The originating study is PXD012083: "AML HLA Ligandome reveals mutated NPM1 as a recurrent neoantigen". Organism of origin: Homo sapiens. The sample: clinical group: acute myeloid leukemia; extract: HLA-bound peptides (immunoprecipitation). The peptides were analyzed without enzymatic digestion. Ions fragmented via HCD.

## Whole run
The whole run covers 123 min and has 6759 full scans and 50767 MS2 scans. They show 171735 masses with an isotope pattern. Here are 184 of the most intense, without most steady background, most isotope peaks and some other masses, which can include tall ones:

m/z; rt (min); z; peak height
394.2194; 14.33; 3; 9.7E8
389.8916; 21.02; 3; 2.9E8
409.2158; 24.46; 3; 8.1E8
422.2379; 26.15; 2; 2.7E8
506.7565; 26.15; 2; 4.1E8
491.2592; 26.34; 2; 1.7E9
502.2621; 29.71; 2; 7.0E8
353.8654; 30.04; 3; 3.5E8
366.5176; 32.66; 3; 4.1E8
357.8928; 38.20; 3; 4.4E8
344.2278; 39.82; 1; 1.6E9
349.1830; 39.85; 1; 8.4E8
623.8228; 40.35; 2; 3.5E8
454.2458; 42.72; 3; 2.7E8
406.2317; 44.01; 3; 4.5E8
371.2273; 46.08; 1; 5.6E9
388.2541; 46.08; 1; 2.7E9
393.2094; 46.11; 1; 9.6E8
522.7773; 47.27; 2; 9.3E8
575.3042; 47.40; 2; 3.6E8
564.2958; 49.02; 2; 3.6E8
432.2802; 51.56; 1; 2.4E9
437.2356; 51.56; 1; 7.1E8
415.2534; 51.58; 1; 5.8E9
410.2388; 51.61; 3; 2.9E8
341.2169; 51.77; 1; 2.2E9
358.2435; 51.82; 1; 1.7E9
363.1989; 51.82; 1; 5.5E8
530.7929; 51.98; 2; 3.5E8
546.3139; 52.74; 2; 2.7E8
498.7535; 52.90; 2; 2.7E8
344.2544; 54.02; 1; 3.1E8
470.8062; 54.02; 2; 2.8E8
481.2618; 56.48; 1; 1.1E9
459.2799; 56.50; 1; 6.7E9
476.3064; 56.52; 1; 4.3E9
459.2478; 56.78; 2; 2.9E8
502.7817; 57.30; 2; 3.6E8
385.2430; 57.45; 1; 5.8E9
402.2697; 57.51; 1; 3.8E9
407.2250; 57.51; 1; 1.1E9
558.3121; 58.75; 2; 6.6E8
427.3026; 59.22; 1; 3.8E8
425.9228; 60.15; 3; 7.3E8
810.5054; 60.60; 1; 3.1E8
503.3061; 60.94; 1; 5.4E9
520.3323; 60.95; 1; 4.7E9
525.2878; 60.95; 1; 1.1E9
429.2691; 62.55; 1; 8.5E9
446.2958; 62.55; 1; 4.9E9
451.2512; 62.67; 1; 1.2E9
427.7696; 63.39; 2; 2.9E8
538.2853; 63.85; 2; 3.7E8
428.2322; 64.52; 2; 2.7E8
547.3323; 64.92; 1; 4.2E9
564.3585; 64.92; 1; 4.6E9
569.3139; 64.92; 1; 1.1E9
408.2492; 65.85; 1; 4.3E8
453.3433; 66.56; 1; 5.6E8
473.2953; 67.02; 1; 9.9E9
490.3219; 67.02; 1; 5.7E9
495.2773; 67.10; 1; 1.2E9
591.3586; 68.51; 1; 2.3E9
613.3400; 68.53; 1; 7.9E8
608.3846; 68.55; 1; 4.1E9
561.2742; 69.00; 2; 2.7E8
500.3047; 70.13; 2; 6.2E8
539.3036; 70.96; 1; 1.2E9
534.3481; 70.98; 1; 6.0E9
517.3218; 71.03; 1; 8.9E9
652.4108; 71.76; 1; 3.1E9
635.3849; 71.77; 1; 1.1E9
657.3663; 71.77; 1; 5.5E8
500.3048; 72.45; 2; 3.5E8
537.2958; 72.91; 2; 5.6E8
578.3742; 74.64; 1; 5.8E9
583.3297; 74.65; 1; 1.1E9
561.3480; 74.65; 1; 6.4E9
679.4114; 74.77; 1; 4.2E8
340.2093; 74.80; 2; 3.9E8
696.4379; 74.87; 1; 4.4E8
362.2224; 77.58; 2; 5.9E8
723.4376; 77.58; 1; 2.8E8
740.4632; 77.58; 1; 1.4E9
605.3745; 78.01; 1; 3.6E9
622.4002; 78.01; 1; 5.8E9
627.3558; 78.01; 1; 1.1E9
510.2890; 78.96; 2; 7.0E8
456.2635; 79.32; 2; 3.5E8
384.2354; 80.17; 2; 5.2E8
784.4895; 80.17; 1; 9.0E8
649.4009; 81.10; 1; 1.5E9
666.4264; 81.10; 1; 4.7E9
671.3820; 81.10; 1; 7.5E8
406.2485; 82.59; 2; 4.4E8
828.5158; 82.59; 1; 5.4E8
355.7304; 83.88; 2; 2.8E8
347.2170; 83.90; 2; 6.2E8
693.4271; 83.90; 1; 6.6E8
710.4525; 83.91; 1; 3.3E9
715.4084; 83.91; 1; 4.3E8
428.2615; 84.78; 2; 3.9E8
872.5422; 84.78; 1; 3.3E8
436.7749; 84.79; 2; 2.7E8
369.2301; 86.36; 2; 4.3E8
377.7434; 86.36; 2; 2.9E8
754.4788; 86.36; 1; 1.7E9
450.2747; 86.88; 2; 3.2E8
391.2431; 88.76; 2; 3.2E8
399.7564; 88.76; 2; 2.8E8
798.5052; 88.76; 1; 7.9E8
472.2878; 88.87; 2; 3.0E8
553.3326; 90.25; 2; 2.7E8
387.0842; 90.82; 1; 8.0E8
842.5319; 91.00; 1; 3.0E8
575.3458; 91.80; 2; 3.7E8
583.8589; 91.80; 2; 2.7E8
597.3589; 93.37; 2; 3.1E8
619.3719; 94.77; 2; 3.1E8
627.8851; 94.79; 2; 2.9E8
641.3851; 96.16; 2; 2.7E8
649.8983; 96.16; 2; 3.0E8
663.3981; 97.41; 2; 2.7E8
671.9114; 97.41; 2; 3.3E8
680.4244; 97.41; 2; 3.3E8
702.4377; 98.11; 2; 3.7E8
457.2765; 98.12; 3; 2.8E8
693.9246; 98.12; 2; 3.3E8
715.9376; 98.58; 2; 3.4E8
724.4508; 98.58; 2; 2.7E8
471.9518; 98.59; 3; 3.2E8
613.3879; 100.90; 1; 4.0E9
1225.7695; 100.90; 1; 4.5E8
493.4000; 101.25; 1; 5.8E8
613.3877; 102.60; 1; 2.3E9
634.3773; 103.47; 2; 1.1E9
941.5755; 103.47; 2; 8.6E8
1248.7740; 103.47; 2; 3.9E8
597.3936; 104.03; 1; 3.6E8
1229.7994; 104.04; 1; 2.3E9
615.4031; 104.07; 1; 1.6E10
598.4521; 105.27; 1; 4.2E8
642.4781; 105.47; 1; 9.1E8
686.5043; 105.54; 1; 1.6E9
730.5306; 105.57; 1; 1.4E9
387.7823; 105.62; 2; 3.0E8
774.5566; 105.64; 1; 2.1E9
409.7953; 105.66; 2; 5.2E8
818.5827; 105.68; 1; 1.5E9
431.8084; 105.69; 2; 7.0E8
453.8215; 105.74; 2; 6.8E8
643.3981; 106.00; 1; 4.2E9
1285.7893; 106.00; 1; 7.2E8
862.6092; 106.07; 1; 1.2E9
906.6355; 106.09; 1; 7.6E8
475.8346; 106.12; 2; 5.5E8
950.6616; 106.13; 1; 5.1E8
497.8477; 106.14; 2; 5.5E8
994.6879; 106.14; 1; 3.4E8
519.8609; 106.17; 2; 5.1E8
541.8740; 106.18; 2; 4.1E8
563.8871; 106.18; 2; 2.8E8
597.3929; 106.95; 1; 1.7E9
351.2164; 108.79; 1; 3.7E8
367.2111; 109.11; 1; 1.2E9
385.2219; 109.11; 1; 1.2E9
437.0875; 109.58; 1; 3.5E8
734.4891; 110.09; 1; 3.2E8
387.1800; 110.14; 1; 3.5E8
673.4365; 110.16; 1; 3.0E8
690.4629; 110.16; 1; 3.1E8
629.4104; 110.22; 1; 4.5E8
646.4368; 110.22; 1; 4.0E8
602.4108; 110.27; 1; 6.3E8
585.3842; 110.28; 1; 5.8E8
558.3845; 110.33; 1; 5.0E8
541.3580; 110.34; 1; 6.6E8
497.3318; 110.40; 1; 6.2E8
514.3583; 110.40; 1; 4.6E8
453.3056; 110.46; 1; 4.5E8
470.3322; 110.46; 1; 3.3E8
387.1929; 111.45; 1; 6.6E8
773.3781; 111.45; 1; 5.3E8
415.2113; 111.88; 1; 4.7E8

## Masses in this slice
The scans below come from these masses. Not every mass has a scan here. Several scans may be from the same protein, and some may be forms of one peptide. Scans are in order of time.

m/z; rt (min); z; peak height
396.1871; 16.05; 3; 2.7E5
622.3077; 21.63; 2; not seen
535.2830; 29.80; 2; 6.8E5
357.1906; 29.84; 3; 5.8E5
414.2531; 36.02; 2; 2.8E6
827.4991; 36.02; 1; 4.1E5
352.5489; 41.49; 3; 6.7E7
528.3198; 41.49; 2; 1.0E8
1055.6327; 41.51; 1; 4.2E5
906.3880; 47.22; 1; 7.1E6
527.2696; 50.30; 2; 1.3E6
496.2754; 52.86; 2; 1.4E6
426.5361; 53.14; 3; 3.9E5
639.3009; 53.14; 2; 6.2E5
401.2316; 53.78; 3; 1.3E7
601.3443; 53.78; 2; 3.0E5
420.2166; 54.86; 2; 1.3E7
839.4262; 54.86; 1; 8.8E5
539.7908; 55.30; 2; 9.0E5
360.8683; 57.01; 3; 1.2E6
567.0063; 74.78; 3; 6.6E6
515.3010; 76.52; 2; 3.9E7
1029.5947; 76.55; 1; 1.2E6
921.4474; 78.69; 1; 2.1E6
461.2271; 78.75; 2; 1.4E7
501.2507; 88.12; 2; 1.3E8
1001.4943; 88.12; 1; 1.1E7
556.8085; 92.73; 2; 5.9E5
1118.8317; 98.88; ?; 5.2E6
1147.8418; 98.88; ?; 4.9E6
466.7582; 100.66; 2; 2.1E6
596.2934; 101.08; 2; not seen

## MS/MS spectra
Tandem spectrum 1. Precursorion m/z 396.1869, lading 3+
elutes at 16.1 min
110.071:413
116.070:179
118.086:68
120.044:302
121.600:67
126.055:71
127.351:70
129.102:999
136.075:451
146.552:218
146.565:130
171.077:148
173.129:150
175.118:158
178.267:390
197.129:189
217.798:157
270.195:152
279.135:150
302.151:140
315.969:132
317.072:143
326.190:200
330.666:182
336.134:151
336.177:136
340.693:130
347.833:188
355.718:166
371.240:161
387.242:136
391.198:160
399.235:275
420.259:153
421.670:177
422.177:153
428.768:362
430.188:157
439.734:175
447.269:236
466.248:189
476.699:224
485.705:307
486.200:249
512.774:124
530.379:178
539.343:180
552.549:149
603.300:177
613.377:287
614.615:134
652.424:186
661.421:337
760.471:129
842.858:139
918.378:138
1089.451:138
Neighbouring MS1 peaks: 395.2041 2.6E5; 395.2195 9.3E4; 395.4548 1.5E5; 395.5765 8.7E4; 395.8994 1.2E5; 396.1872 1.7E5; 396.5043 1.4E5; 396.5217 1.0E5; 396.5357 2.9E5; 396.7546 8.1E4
Interpreted peaks: no assignments
Matches: unknown

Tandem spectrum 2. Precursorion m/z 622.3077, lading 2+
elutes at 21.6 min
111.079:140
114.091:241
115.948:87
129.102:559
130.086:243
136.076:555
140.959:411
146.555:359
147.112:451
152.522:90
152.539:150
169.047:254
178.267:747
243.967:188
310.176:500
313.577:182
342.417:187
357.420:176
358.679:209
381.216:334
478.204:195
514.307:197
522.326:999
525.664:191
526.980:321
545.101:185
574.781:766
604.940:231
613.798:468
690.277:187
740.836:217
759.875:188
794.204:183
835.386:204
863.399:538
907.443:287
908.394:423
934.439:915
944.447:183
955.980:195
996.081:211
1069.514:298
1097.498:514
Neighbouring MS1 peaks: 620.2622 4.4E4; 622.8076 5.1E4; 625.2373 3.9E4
Interpreted peaks: no assignments
Matches: none found

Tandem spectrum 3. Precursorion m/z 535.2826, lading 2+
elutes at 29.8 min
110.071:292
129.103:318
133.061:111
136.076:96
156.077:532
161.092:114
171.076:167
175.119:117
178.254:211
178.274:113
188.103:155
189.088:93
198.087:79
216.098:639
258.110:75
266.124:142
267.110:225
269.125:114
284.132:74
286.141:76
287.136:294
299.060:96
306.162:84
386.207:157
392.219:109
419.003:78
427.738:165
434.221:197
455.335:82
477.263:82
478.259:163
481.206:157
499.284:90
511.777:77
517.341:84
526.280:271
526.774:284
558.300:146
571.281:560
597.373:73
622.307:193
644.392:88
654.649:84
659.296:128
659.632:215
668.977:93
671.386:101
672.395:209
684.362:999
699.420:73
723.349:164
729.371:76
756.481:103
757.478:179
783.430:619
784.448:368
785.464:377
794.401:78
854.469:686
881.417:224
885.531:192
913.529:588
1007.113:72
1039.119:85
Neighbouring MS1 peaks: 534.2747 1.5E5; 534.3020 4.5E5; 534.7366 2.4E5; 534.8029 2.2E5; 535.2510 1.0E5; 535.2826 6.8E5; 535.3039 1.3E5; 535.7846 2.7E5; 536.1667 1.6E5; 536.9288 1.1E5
Interpreted peaks:
175.119  y1
306.162  y2
434.221  y3
571.281  y4
286.141  y4²⁺
684.362  y5
783.430  y6
392.219  y6²⁺
854.469  y7
427.738  y7²⁺
478.259  y8²⁺
216.098  b2
287.136  b3
386.207  b4
499.284  b5
198.087  b2-H2O
269.125  b3-H2O
188.103  a2
526.280  prec-H2O²⁺
526.774  prec-NH3²⁺
266.124  internal HQ
110.071  immonium H
Matches: {"NTAVLHQMR": 0.99}

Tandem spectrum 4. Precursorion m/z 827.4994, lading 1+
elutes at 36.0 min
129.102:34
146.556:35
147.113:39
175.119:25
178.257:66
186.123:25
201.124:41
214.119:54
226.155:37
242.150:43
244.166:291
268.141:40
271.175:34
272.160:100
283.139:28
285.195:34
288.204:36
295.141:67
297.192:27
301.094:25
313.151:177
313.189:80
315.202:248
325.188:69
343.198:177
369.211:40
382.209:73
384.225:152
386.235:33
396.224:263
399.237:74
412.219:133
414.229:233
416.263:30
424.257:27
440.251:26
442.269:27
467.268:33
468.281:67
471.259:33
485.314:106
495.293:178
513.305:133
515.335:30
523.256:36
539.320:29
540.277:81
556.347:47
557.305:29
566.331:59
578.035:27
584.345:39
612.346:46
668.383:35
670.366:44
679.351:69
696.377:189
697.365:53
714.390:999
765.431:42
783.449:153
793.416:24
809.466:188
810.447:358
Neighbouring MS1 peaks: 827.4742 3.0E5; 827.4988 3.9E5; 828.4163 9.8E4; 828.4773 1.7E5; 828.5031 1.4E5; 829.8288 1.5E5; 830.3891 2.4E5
Interpreted peaks:
147.113  y1
244.166  y2
315.202  y3
485.314  y5
556.347  y6
201.124  b2
272.160  b3
343.198  b4
414.229  b5
513.305  b6
584.345  b7
129.102  y1-H2O
226.155  y2-H2O
297.192  y3-H2O
468.281  y5-NH3
539.320  y6-NH3
325.188  b4-H2O
396.224  b5-H2O
495.293  b6-H2O
566.331  b7-H2O
214.119  internal AAA
242.150  internal AAV
313.189  internal AAAV
Matches: {"SIAAAVAPK": 0.99}

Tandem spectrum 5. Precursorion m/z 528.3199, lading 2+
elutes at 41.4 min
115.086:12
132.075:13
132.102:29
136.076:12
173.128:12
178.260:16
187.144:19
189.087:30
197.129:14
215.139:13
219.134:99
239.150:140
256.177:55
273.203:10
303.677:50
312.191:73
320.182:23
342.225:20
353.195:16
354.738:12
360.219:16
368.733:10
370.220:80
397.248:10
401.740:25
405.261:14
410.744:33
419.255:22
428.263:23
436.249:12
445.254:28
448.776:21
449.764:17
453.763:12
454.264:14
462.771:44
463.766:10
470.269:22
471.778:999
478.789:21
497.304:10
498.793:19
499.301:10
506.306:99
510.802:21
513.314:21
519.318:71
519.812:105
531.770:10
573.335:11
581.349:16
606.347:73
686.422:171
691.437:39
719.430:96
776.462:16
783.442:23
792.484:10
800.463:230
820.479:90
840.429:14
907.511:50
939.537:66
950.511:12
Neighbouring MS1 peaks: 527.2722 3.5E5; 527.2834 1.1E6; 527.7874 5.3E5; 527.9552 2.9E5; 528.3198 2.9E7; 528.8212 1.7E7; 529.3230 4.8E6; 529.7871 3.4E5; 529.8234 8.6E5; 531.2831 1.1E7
Interpreted peaks:
132.102  y1
219.134  y2
320.182  y3
686.422  y6
800.463  y7
478.789  y8²⁺
256.177  b2
370.220  b3
312.191  b5²⁺
368.733  b6²⁺
419.255  b7²⁺
462.771  b8²⁺
783.442  y7-NH3
939.537  y8-NH3
470.269  y8-NH3²⁺
239.150  b2-NH3
353.195  b3-NH3
606.347  b5-NH3
303.677  b5-NH3²⁺
719.430  b6-NH3
360.219  b6-NH3²⁺
820.479  b7-NH3
410.744  b7-NH3²⁺
907.511  b8-NH3
453.763  b8-H2O²⁺
454.264  b8-NH3²⁺
342.225  a3
519.318  prec-H2O²⁺
519.812  prec-NH3²⁺
187.144  internal IT-CO
189.087  internal TS
197.129  internal IT-H2O
215.139  internal IT
Matches: {"VRNPRITSL": 0.99}

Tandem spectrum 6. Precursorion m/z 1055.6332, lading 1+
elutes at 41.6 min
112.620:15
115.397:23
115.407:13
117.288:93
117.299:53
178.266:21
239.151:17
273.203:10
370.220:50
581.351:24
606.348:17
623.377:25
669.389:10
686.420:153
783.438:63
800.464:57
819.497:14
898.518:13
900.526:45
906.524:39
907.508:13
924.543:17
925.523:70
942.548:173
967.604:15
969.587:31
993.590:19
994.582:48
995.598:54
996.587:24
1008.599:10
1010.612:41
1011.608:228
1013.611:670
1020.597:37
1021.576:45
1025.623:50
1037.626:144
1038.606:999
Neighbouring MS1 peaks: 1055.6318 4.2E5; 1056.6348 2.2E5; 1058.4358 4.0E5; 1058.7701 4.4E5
Same neutral mass as scan 5, at another charge and at about the same time. Shared peaks include scan 5's b3, y6 and y7.
Interpreted peaks:
686.420  y6
800.464  y7
370.220  b3
623.377  b5
924.543  b8
669.389  y6-NH3
783.438  y7-NH3
606.348  b5-NH3
819.497  b7-H2O
906.524  b8-H2O
907.508  b8-NH3
1037.626  prec-H2O
1038.606  prec-NH3
Matches: {"VRNPRITSL": 0.99}

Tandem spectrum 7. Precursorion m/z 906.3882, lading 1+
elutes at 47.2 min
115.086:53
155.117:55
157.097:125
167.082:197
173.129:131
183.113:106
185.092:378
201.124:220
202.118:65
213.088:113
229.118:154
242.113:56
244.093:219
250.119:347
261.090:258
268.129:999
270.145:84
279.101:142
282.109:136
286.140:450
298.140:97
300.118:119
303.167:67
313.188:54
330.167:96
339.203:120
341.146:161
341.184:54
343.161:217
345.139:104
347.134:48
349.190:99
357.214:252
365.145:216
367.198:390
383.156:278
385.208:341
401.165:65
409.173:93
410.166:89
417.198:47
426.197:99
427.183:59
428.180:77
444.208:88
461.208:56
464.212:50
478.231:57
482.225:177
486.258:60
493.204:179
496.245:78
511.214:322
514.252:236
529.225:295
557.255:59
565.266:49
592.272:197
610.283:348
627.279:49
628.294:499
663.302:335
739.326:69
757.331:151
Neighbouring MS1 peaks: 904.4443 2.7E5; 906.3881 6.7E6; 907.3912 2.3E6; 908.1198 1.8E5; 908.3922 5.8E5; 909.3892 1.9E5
Interpreted peaks:
279.101  y2
663.302  y6
244.093  b3
341.146  b4
428.180  b5
529.225  b6
628.294  b7
757.331  b8
261.090  y2-H2O
461.208  y4-H2O
410.166  b5-H2O
511.214  b6-H2O
610.283  b7-H2O
739.326  b8-H2O
268.129  internal PST-H2O
282.109  internal DPS-H2O
286.140  internal PST
300.118  internal DPS
330.167  internal TVE
385.208  internal PSTV
401.165  internal DPST
417.198  internal STVE
514.252  internal PSTVE
Matches: {"GADPSTVEM": 0.99}

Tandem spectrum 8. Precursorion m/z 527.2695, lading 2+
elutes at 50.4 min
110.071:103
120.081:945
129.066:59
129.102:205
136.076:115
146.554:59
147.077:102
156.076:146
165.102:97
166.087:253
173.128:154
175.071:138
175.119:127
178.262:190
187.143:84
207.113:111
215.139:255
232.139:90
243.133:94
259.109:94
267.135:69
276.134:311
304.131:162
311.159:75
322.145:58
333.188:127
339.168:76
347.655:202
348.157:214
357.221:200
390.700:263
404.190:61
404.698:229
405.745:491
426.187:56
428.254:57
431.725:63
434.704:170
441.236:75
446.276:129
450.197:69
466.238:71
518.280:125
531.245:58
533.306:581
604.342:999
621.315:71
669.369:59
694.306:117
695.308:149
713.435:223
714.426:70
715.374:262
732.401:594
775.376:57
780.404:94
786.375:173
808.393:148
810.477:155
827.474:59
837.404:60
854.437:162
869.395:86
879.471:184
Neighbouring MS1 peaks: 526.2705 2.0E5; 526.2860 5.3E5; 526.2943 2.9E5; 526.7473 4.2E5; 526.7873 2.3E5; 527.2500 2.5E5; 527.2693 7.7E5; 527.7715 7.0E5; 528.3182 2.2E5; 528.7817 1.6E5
Interpreted peaks:
175.119  y1
232.139  y2
333.188  y3
446.276  y4
533.306  y5
604.342  y6
732.401  y7
879.471  y8
175.071  b2
322.145  b3
450.197  b4
715.374  y7-NH3
431.725  y8-NH3²⁺
304.131  b3-H2O
147.077  a2
187.143  internal LT-CO
215.139  internal LT
276.134  internal FQ
120.081  immonium F
Matches: {"SSFQASLTGR": 0.99}

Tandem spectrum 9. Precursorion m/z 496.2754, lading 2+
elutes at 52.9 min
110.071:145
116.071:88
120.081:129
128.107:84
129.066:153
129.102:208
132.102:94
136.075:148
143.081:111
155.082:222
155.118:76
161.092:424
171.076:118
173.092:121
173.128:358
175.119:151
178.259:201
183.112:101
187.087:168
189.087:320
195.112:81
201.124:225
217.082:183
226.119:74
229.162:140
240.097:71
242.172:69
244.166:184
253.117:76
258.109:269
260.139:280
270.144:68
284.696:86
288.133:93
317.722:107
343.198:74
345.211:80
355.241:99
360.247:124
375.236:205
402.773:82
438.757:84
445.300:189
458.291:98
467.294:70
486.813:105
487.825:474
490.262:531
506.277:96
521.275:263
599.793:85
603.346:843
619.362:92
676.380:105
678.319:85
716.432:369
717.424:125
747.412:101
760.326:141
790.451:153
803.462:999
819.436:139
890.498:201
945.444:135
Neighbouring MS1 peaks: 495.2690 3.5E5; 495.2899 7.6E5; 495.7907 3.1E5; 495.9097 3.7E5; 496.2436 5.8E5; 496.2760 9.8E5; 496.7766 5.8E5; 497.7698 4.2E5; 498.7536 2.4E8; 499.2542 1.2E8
Interpreted peaks:
175.119  y1
375.236  y3
490.262  y4
603.346  y5
716.432  y6
803.462  y7
890.498  y8
189.087  b2
171.076  b2-H2O
258.109  b3-H2O
161.092  a2
Matches: {"TSSLIDTVR": 0.99}

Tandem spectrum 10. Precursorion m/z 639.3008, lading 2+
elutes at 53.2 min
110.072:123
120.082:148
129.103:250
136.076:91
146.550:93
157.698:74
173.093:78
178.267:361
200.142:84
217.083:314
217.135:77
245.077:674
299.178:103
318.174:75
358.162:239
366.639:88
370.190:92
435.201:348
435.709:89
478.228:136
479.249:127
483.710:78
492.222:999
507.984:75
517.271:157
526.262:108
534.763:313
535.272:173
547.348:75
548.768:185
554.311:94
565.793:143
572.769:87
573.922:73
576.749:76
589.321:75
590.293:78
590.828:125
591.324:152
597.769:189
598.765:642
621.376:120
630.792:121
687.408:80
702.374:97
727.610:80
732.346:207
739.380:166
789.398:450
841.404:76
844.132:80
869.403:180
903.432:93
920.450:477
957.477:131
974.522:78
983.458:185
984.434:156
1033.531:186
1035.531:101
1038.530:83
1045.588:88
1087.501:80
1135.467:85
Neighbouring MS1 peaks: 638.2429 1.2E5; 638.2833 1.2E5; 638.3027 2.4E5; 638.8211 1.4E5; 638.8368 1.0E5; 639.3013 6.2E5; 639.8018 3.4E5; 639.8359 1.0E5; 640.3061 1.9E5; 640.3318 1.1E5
Interpreted peaks:
702.374  y5
789.398  y6
920.450  y7
1033.531  y8
517.271  y8²⁺
245.077  b2
358.162  b3
732.346  b6
869.403  b7
435.201  b7²⁺
983.458  b8
492.222  b8²⁺
548.768  b9²⁺
903.432  y7-NH3
483.710  b8-NH3²⁺
217.083  a2
841.404  a7
630.792  prec-NH3²⁺
110.072  immonium H
136.076  immonium Y
Matches: {"DELMSRHNIY": 0.99}

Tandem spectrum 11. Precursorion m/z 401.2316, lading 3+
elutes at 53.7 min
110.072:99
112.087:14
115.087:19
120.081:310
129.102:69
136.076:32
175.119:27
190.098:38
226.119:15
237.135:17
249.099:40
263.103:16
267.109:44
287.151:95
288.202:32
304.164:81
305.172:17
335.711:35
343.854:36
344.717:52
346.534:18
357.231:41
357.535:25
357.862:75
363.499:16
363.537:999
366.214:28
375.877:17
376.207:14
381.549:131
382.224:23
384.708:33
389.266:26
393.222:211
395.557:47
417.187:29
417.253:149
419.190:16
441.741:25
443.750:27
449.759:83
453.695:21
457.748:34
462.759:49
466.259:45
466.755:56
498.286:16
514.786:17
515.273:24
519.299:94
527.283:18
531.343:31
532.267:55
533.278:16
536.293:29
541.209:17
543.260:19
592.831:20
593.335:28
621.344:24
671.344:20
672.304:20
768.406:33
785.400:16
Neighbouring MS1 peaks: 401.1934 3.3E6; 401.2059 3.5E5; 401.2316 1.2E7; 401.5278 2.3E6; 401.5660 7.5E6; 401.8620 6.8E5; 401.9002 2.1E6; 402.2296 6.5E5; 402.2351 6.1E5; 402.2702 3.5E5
Interpreted peaks:
288.202  y2
532.267  y4
449.759  y7²⁺
417.253  b3
335.711  b5²⁺
393.222  b6²⁺
457.748  b7²⁺
671.344  y5-NH3
519.299  y8-NH3²⁺
287.151  b2-NH3
768.406  b6-NH3
384.708  b6-NH3²⁺
527.283  b8-NH3²⁺
389.266  a3
395.557  prec-NH3³⁺
112.087  immonium R-NH3
120.081  immonium F
Matches: {"FRLPRDERL": 0.99}

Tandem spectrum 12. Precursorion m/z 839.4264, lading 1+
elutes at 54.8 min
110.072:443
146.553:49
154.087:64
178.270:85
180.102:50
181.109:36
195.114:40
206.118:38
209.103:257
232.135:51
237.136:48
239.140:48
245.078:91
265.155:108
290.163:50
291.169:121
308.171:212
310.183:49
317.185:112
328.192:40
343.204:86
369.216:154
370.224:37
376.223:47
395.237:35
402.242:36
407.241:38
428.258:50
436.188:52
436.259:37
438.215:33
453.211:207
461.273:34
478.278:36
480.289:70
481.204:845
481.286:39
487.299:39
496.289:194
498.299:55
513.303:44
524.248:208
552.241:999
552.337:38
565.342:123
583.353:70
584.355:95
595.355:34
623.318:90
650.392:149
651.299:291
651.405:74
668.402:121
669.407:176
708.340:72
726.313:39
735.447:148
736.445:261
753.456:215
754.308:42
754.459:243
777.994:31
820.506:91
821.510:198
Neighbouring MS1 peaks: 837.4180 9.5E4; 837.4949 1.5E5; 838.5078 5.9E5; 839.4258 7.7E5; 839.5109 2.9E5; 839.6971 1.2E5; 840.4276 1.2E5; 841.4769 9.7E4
Interpreted peaks:
496.289  y5
595.355  y6
245.078  b2
481.204  b4
552.241  b5
453.211  a4
524.248  a5
308.171  internal VHA
407.241  internal VHAV
110.072  immonium H
Matches: {"DEVHAVGL": 0.99}

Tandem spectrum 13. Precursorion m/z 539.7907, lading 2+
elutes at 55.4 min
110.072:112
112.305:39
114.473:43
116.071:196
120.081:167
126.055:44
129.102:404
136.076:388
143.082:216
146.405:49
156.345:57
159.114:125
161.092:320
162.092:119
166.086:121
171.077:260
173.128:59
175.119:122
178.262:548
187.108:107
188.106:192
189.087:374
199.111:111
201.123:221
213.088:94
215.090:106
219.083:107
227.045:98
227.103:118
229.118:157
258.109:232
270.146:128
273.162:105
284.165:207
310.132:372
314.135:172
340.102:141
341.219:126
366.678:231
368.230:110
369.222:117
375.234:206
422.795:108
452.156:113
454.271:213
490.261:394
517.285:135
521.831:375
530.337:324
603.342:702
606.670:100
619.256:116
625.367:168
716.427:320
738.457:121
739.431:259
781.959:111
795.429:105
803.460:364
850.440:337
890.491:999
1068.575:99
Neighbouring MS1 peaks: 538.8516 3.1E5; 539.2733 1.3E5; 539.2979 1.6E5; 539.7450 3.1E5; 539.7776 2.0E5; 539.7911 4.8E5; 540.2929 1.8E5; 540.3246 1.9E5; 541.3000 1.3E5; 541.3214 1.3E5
Relative to scan 9, this peptide measures about 87.03 Da heavier. The peaks in common include scan 9's y1, y3, y4, y5, y6, y7 and y8.
Interpreted peaks:
175.119  y1
375.234  y3
490.261  y4
603.342  y5
716.427  y6
803.460  y7
890.491  y8
189.087  b2
171.077  b2-H2O
258.109  b3-H2O
161.092  a2
Matches: {"STSSLIDTVR": 0.99}

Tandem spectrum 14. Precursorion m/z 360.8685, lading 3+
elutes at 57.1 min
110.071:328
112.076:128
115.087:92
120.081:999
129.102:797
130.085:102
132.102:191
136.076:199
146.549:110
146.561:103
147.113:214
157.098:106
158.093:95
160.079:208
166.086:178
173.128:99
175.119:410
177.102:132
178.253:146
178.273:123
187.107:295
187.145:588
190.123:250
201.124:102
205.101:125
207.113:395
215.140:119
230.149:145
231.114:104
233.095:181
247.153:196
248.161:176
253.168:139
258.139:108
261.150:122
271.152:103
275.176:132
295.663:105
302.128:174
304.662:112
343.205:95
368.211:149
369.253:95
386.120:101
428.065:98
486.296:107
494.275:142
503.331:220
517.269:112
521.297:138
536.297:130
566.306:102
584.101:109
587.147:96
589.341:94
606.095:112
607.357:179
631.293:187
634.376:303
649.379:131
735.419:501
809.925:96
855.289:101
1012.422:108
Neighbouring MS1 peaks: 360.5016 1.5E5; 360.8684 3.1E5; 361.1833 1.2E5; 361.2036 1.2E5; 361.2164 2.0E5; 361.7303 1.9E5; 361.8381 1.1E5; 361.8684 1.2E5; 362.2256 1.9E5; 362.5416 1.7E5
Interpreted peaks: no assignments
Matches: unknown

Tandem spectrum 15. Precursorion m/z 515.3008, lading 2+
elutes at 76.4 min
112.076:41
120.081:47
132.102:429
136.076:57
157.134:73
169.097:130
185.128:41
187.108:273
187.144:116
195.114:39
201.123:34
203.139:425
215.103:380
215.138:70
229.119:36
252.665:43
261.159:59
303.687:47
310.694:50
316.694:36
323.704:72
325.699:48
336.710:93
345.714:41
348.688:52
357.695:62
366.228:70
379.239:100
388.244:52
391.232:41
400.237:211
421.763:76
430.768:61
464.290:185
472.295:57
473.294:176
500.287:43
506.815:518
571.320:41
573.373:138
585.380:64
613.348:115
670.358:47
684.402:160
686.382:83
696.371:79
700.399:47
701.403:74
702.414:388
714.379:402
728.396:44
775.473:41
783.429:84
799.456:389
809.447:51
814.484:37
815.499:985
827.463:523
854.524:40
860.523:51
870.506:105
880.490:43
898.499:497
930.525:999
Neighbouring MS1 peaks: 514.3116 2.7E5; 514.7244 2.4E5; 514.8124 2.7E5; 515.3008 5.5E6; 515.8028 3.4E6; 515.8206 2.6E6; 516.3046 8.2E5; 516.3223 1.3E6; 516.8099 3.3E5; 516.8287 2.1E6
Interpreted peaks:
132.102  y1
203.139  y2
573.373  y5
702.414  y6
815.499  y7
930.525  y8
215.103  b2
714.379  b6
357.695  b6²⁺
827.463  b7
898.499  b8
185.128  y2-H2O
684.402  y6-H2O
696.371  b6-H2O
348.688  b6-H2O²⁺
809.447  b7-H2O
880.490  b8-H2O
187.108  a2
686.382  a6
870.506  a8
187.144  internal TI-CO
201.123  internal DL-CO
215.138  internal TI
229.119  internal DL
500.287  internal LERT
Matches: {"VDLERTIAL": 0.99}

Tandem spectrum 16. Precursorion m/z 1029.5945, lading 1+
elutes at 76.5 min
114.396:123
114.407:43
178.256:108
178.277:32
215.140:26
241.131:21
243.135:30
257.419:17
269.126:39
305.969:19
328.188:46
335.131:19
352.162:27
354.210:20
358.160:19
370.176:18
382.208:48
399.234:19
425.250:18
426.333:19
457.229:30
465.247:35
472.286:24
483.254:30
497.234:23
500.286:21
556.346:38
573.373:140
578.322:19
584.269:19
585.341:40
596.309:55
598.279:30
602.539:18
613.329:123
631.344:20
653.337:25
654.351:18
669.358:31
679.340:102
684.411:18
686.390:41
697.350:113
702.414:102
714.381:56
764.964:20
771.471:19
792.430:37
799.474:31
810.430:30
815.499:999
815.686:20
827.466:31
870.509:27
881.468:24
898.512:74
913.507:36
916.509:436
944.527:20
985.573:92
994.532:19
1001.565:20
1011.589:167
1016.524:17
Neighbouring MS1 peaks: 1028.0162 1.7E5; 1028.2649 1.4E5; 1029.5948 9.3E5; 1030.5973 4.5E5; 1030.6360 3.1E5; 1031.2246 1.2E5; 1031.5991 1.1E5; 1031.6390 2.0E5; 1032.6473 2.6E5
The same neutral mass as scan 15, at another charge and at about the same time. Shared peaks include scan 15's b6, b7, b8, y5, y6 and y7.
Interpreted peaks:
573.373  y5
702.414  y6
815.499  y7
328.188  b3
457.229  b4
613.329  b5
714.381  b6
827.466  b7
898.512  b8
556.346  y5-NH3
684.411  y6-H2O
913.507  y8-NH3
596.309  b5-NH3
697.350  b6-NH3
810.430  b7-NH3
881.468  b8-NH3
686.390  a6
799.474  a7
870.509  a8
1011.589  prec-H2O
215.140  internal TI
243.135  internal LE
358.160  internal DLE
399.234  internal LER
500.286  internal LERT
Matches: {"VDLERTIAL": 0.99}

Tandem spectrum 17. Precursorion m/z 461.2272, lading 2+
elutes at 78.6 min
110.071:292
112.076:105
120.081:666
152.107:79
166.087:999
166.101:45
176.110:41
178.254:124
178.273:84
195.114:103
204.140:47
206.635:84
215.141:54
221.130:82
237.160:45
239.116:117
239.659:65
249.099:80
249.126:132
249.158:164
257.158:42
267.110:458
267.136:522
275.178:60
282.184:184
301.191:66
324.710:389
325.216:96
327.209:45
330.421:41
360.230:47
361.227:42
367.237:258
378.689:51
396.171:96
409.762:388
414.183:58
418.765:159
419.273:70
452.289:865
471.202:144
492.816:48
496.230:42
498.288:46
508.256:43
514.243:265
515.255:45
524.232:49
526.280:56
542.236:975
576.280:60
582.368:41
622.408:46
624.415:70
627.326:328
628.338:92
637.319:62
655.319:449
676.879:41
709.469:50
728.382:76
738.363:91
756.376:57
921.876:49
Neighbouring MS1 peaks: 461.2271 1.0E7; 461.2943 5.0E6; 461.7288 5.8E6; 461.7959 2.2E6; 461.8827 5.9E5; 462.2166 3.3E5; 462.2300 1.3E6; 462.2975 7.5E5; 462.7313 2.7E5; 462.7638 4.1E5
Interpreted peaks:
166.087  y1
267.136  y2
267.110  b2
414.183  b3
471.202  b4
542.236  b5
655.319  b6
756.376  b7
378.689  b7²⁺
249.126  y2-H2O
249.099  b2-H2O
396.171  b3-H2O
524.232  b5-H2O
637.319  b6-H2O
738.363  b7-H2O
239.116  a2
514.243  a5
627.326  a6
215.141  internal IT
110.071  immonium H
120.081  immonium F
Matches: {"HEFGAITF": 0.99}

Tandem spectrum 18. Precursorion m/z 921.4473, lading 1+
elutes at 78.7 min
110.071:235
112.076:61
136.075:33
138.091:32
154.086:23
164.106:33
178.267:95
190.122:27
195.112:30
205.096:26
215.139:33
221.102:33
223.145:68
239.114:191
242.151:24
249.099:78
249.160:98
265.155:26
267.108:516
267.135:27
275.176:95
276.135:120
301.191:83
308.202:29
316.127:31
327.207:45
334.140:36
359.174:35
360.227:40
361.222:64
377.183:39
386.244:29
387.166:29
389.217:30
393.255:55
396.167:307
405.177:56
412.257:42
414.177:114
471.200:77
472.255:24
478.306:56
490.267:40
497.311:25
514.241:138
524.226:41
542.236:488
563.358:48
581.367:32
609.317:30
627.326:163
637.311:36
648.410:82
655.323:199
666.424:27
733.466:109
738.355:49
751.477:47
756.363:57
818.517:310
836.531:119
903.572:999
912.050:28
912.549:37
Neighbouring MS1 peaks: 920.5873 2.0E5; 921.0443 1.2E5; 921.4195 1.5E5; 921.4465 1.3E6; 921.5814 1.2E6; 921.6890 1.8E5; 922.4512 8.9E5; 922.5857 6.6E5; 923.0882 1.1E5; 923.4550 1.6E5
The same neutral mass as scan 17, at another charge and at about the same time. Recurring here: scan 17's b2, b3, b4, b5, b6, b7 and y2.
Interpreted peaks:
267.135  y2
267.108  b2
414.177  b3
471.200  b4
542.236  b5
655.323  b6
756.363  b7
490.267  y5-H2O
524.226  b5-H2O
637.311  b6-H2O
738.355  b7-H2O
239.114  a2
514.241  a5
627.326  a6
242.151  internal GAI
276.135  internal FGA
316.127  internal EFG-H2O
334.140  internal EFG
389.217  internal FGAI
405.177  internal EFGA
110.071  immonium H
Matches: {"HEFGAITF": 0.99}

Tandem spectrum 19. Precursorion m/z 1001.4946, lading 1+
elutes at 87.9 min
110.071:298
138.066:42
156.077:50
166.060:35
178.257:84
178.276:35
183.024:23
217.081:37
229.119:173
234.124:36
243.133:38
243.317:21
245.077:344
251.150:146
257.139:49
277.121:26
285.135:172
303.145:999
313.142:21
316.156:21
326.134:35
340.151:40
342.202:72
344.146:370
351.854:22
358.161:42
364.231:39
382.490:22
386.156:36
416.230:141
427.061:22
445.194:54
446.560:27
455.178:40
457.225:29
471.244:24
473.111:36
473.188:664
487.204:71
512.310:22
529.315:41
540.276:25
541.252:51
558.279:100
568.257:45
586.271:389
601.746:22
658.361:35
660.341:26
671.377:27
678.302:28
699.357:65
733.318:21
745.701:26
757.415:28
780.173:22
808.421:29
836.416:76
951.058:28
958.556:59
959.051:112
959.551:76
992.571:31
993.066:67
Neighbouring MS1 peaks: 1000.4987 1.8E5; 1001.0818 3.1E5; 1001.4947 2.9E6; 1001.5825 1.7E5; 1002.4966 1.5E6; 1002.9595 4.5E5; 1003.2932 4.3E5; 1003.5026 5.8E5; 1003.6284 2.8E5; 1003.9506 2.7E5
Interpreted peaks:
303.145  y2
416.230  y3
529.315  y4
658.361  y5
245.077  b2
344.146  b3
473.188  b4
586.271  b5
699.357  b6
836.416  b7
285.135  y2-H2O
455.178  b4-H2O
568.257  b5-H2O
217.081  a2
445.194  a4
558.279  a5
808.421  a7
229.119  internal EV
243.133  internal EL
251.150  internal IH
340.151  internal EVE-H2O
342.202  internal VEL
358.161  internal EVE
471.244  internal EVEL
110.071  immonium H
Matches: {"DEVELIHF": 0.99}

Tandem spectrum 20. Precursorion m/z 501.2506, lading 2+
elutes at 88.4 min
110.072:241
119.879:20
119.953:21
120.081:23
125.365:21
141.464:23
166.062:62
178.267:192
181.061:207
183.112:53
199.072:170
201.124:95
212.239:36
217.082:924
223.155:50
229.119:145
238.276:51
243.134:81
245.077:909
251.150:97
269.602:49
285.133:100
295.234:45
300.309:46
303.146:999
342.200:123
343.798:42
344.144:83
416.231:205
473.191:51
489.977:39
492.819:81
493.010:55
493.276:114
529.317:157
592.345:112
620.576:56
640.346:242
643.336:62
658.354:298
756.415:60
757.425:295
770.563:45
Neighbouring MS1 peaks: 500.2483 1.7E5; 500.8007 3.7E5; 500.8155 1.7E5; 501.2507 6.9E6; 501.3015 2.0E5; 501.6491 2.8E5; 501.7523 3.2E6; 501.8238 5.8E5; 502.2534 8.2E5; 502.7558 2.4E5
The same neutral mass as scan 19, at another charge and at about the same time. Shared peaks include scan 19's b2, b3, b4, y2, y3, y4 and y5.
Interpreted peaks:
303.146  y2
416.231  y3
529.317  y4
658.354  y5
757.425  y6
245.077  b2
344.144  b3
473.191  b4
285.133  y2-H2O
640.346  y5-H2O
217.082  a2
201.124  internal EV-CO
223.155  internal IH-CO
229.119  internal EV
243.134  internal EL
251.150  internal IH
342.200  internal VEL
493.276  internal ELIH
110.072  immonium H
120.081  immonium F
Matches: {"DEVELIHF": 0.99}

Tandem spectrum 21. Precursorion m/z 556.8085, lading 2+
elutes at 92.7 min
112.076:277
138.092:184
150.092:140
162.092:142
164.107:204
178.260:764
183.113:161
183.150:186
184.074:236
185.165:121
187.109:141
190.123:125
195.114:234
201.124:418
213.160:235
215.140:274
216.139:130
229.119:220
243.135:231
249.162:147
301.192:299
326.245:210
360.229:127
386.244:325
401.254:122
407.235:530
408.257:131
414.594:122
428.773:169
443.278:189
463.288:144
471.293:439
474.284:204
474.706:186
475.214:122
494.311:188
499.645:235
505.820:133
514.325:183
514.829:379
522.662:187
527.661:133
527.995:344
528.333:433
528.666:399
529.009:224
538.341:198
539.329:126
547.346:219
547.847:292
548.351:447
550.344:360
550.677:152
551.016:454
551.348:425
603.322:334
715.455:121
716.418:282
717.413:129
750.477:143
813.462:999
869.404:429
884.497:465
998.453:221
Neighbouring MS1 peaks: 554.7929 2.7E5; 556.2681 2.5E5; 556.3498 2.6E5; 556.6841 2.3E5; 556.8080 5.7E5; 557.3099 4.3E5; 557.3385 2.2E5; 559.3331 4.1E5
Interpreted peaks:
474.284  y3
603.322  y4
716.418  y5
813.462  y6
407.235  y6²⁺
884.497  y7
229.119  b2
201.124  a2
Matches: {"EVAPLEWLR": 0.99}

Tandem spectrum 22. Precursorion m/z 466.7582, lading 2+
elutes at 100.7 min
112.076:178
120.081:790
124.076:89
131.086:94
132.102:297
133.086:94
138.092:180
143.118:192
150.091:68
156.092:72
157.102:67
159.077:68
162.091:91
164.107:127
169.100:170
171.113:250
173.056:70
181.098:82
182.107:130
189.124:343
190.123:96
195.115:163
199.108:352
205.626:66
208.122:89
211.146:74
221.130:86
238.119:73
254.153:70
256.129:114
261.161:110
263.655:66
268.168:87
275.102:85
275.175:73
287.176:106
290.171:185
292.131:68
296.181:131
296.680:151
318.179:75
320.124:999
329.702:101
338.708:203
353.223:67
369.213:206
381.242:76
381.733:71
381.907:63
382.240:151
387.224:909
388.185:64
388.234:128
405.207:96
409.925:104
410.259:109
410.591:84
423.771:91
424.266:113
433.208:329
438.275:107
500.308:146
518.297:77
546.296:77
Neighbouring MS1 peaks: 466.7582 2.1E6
Interpreted peaks:
132.102  y1
189.124  y2
290.171  y3
387.224  y4
500.308  y5
173.056  b2
320.124  b3
433.208  b4
546.296  b5
171.113  y2-H2O
369.213  y4-H2O
292.131  a3
518.297  a5
159.077  internal TG
181.098  internal PT-H2O
199.108  internal PT
211.146  internal LP
238.119  internal PTG-H2O
256.129  internal PTG
261.161  internal FL
318.179  internal GFL
120.081  immonium F
Matches: {"DGFLLPTGL": 0.99}

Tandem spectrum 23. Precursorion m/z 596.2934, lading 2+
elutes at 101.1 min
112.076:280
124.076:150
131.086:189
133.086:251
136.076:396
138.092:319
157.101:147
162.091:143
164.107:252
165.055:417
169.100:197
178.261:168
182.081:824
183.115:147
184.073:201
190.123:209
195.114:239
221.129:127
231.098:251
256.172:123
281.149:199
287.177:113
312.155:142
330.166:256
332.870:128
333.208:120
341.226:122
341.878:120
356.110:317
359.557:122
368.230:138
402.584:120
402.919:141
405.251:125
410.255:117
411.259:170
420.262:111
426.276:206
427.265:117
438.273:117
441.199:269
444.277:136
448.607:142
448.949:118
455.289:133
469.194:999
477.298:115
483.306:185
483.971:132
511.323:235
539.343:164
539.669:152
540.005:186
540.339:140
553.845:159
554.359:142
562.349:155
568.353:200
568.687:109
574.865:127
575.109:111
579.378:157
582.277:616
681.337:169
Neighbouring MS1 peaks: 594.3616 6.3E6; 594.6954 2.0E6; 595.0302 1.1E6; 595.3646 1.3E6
Interpreted peaks:
182.081  y1
281.149  y2
356.110  b3
469.194  b4
582.277  b5
441.199  a4
312.155  internal VTE-H2O
330.166  internal VTE
455.289  internal ELLV
136.076  immonium Y
Matches: {"(-17.03)-QDELLVTEVY": 0.95}

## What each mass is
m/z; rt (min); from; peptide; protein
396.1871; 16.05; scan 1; not assigned; -
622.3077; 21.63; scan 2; not assigned; -
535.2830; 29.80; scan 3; NTAVLHQMR; CHST11
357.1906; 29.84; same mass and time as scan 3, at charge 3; NTAVLHQMR; CHST11
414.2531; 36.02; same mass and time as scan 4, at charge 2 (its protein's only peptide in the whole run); SIAAAVAPK; MCM10 (rests on one peptide)
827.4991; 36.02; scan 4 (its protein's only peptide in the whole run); SIAAAVAPK; MCM10 (rests on one peptide)
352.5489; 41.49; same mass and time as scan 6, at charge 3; VRNPRITSL; CEP192
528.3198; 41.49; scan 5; VRNPRITSL; CEP192
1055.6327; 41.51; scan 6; VRNPRITSL; CEP192
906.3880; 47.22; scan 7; GADPSTVEM; SUPT16H
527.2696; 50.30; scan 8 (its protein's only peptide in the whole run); SSFQASLTGR; TMEM214 (rests on one peptide)
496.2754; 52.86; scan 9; TSSLIDTVR; ALAS1
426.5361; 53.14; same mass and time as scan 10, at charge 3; DELMSRHNIY; ALAS1
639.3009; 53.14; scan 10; DELMSRHNIY; ALAS1
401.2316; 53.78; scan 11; FRLPRDERL; TBC1D9B
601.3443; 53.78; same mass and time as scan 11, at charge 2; FRLPRDERL; TBC1D9B
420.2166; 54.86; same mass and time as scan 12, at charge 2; DEVHAVGL; ALAS1 (or a close relative)
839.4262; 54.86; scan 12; DEVHAVGL; ALAS1 (or a close relative)
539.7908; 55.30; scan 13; STSSLIDTVR; ALAS1
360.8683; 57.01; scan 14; not assigned; -
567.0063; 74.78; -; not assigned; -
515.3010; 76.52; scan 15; VDLERTIAL; HERC1
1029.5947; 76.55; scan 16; VDLERTIAL; HERC1
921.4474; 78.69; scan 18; HEFGAITF; ALAS1
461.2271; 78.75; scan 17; HEFGAITF; ALAS1
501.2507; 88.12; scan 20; DEVELIHF; SUPT16H
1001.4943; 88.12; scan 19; DEVELIHF; SUPT16H
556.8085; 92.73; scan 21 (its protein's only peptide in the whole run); EVAPLEWLR; WWP2 (rests on one peptide)
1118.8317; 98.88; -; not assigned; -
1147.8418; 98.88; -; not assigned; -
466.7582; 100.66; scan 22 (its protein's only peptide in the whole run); DGFLLPTGL; MIF4GD (rests on one peptide)
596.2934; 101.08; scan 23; (-17.03)-QDELLVTEVY; CEP192

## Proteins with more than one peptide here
- Scans 5, 6 and 23: 2 peptides of Centrosomal protein of 192 kDa (CEP192, Q8TEP8). These scans cover residues 910-918 and 2027-2036 of its 2537 residues.
- Scans 7, 19 and 20: 2 peptides of FACT complex subunit SPT16 (SUPT16H, Q9Y5B9). These scans cover residues 233-241 and 838-845 of its 1047 residues.
- Scans 9, 10, 12, 13, 17 and 18: 5 peptides of 5-aminolevulinate synthase, non-specific, mitochondrial (ALAS1, P13196). These scans cover residues 402-409, 411-418, 456-465 and 545-554 of its 640 residues. 1 of the peptides could also come from a close relative.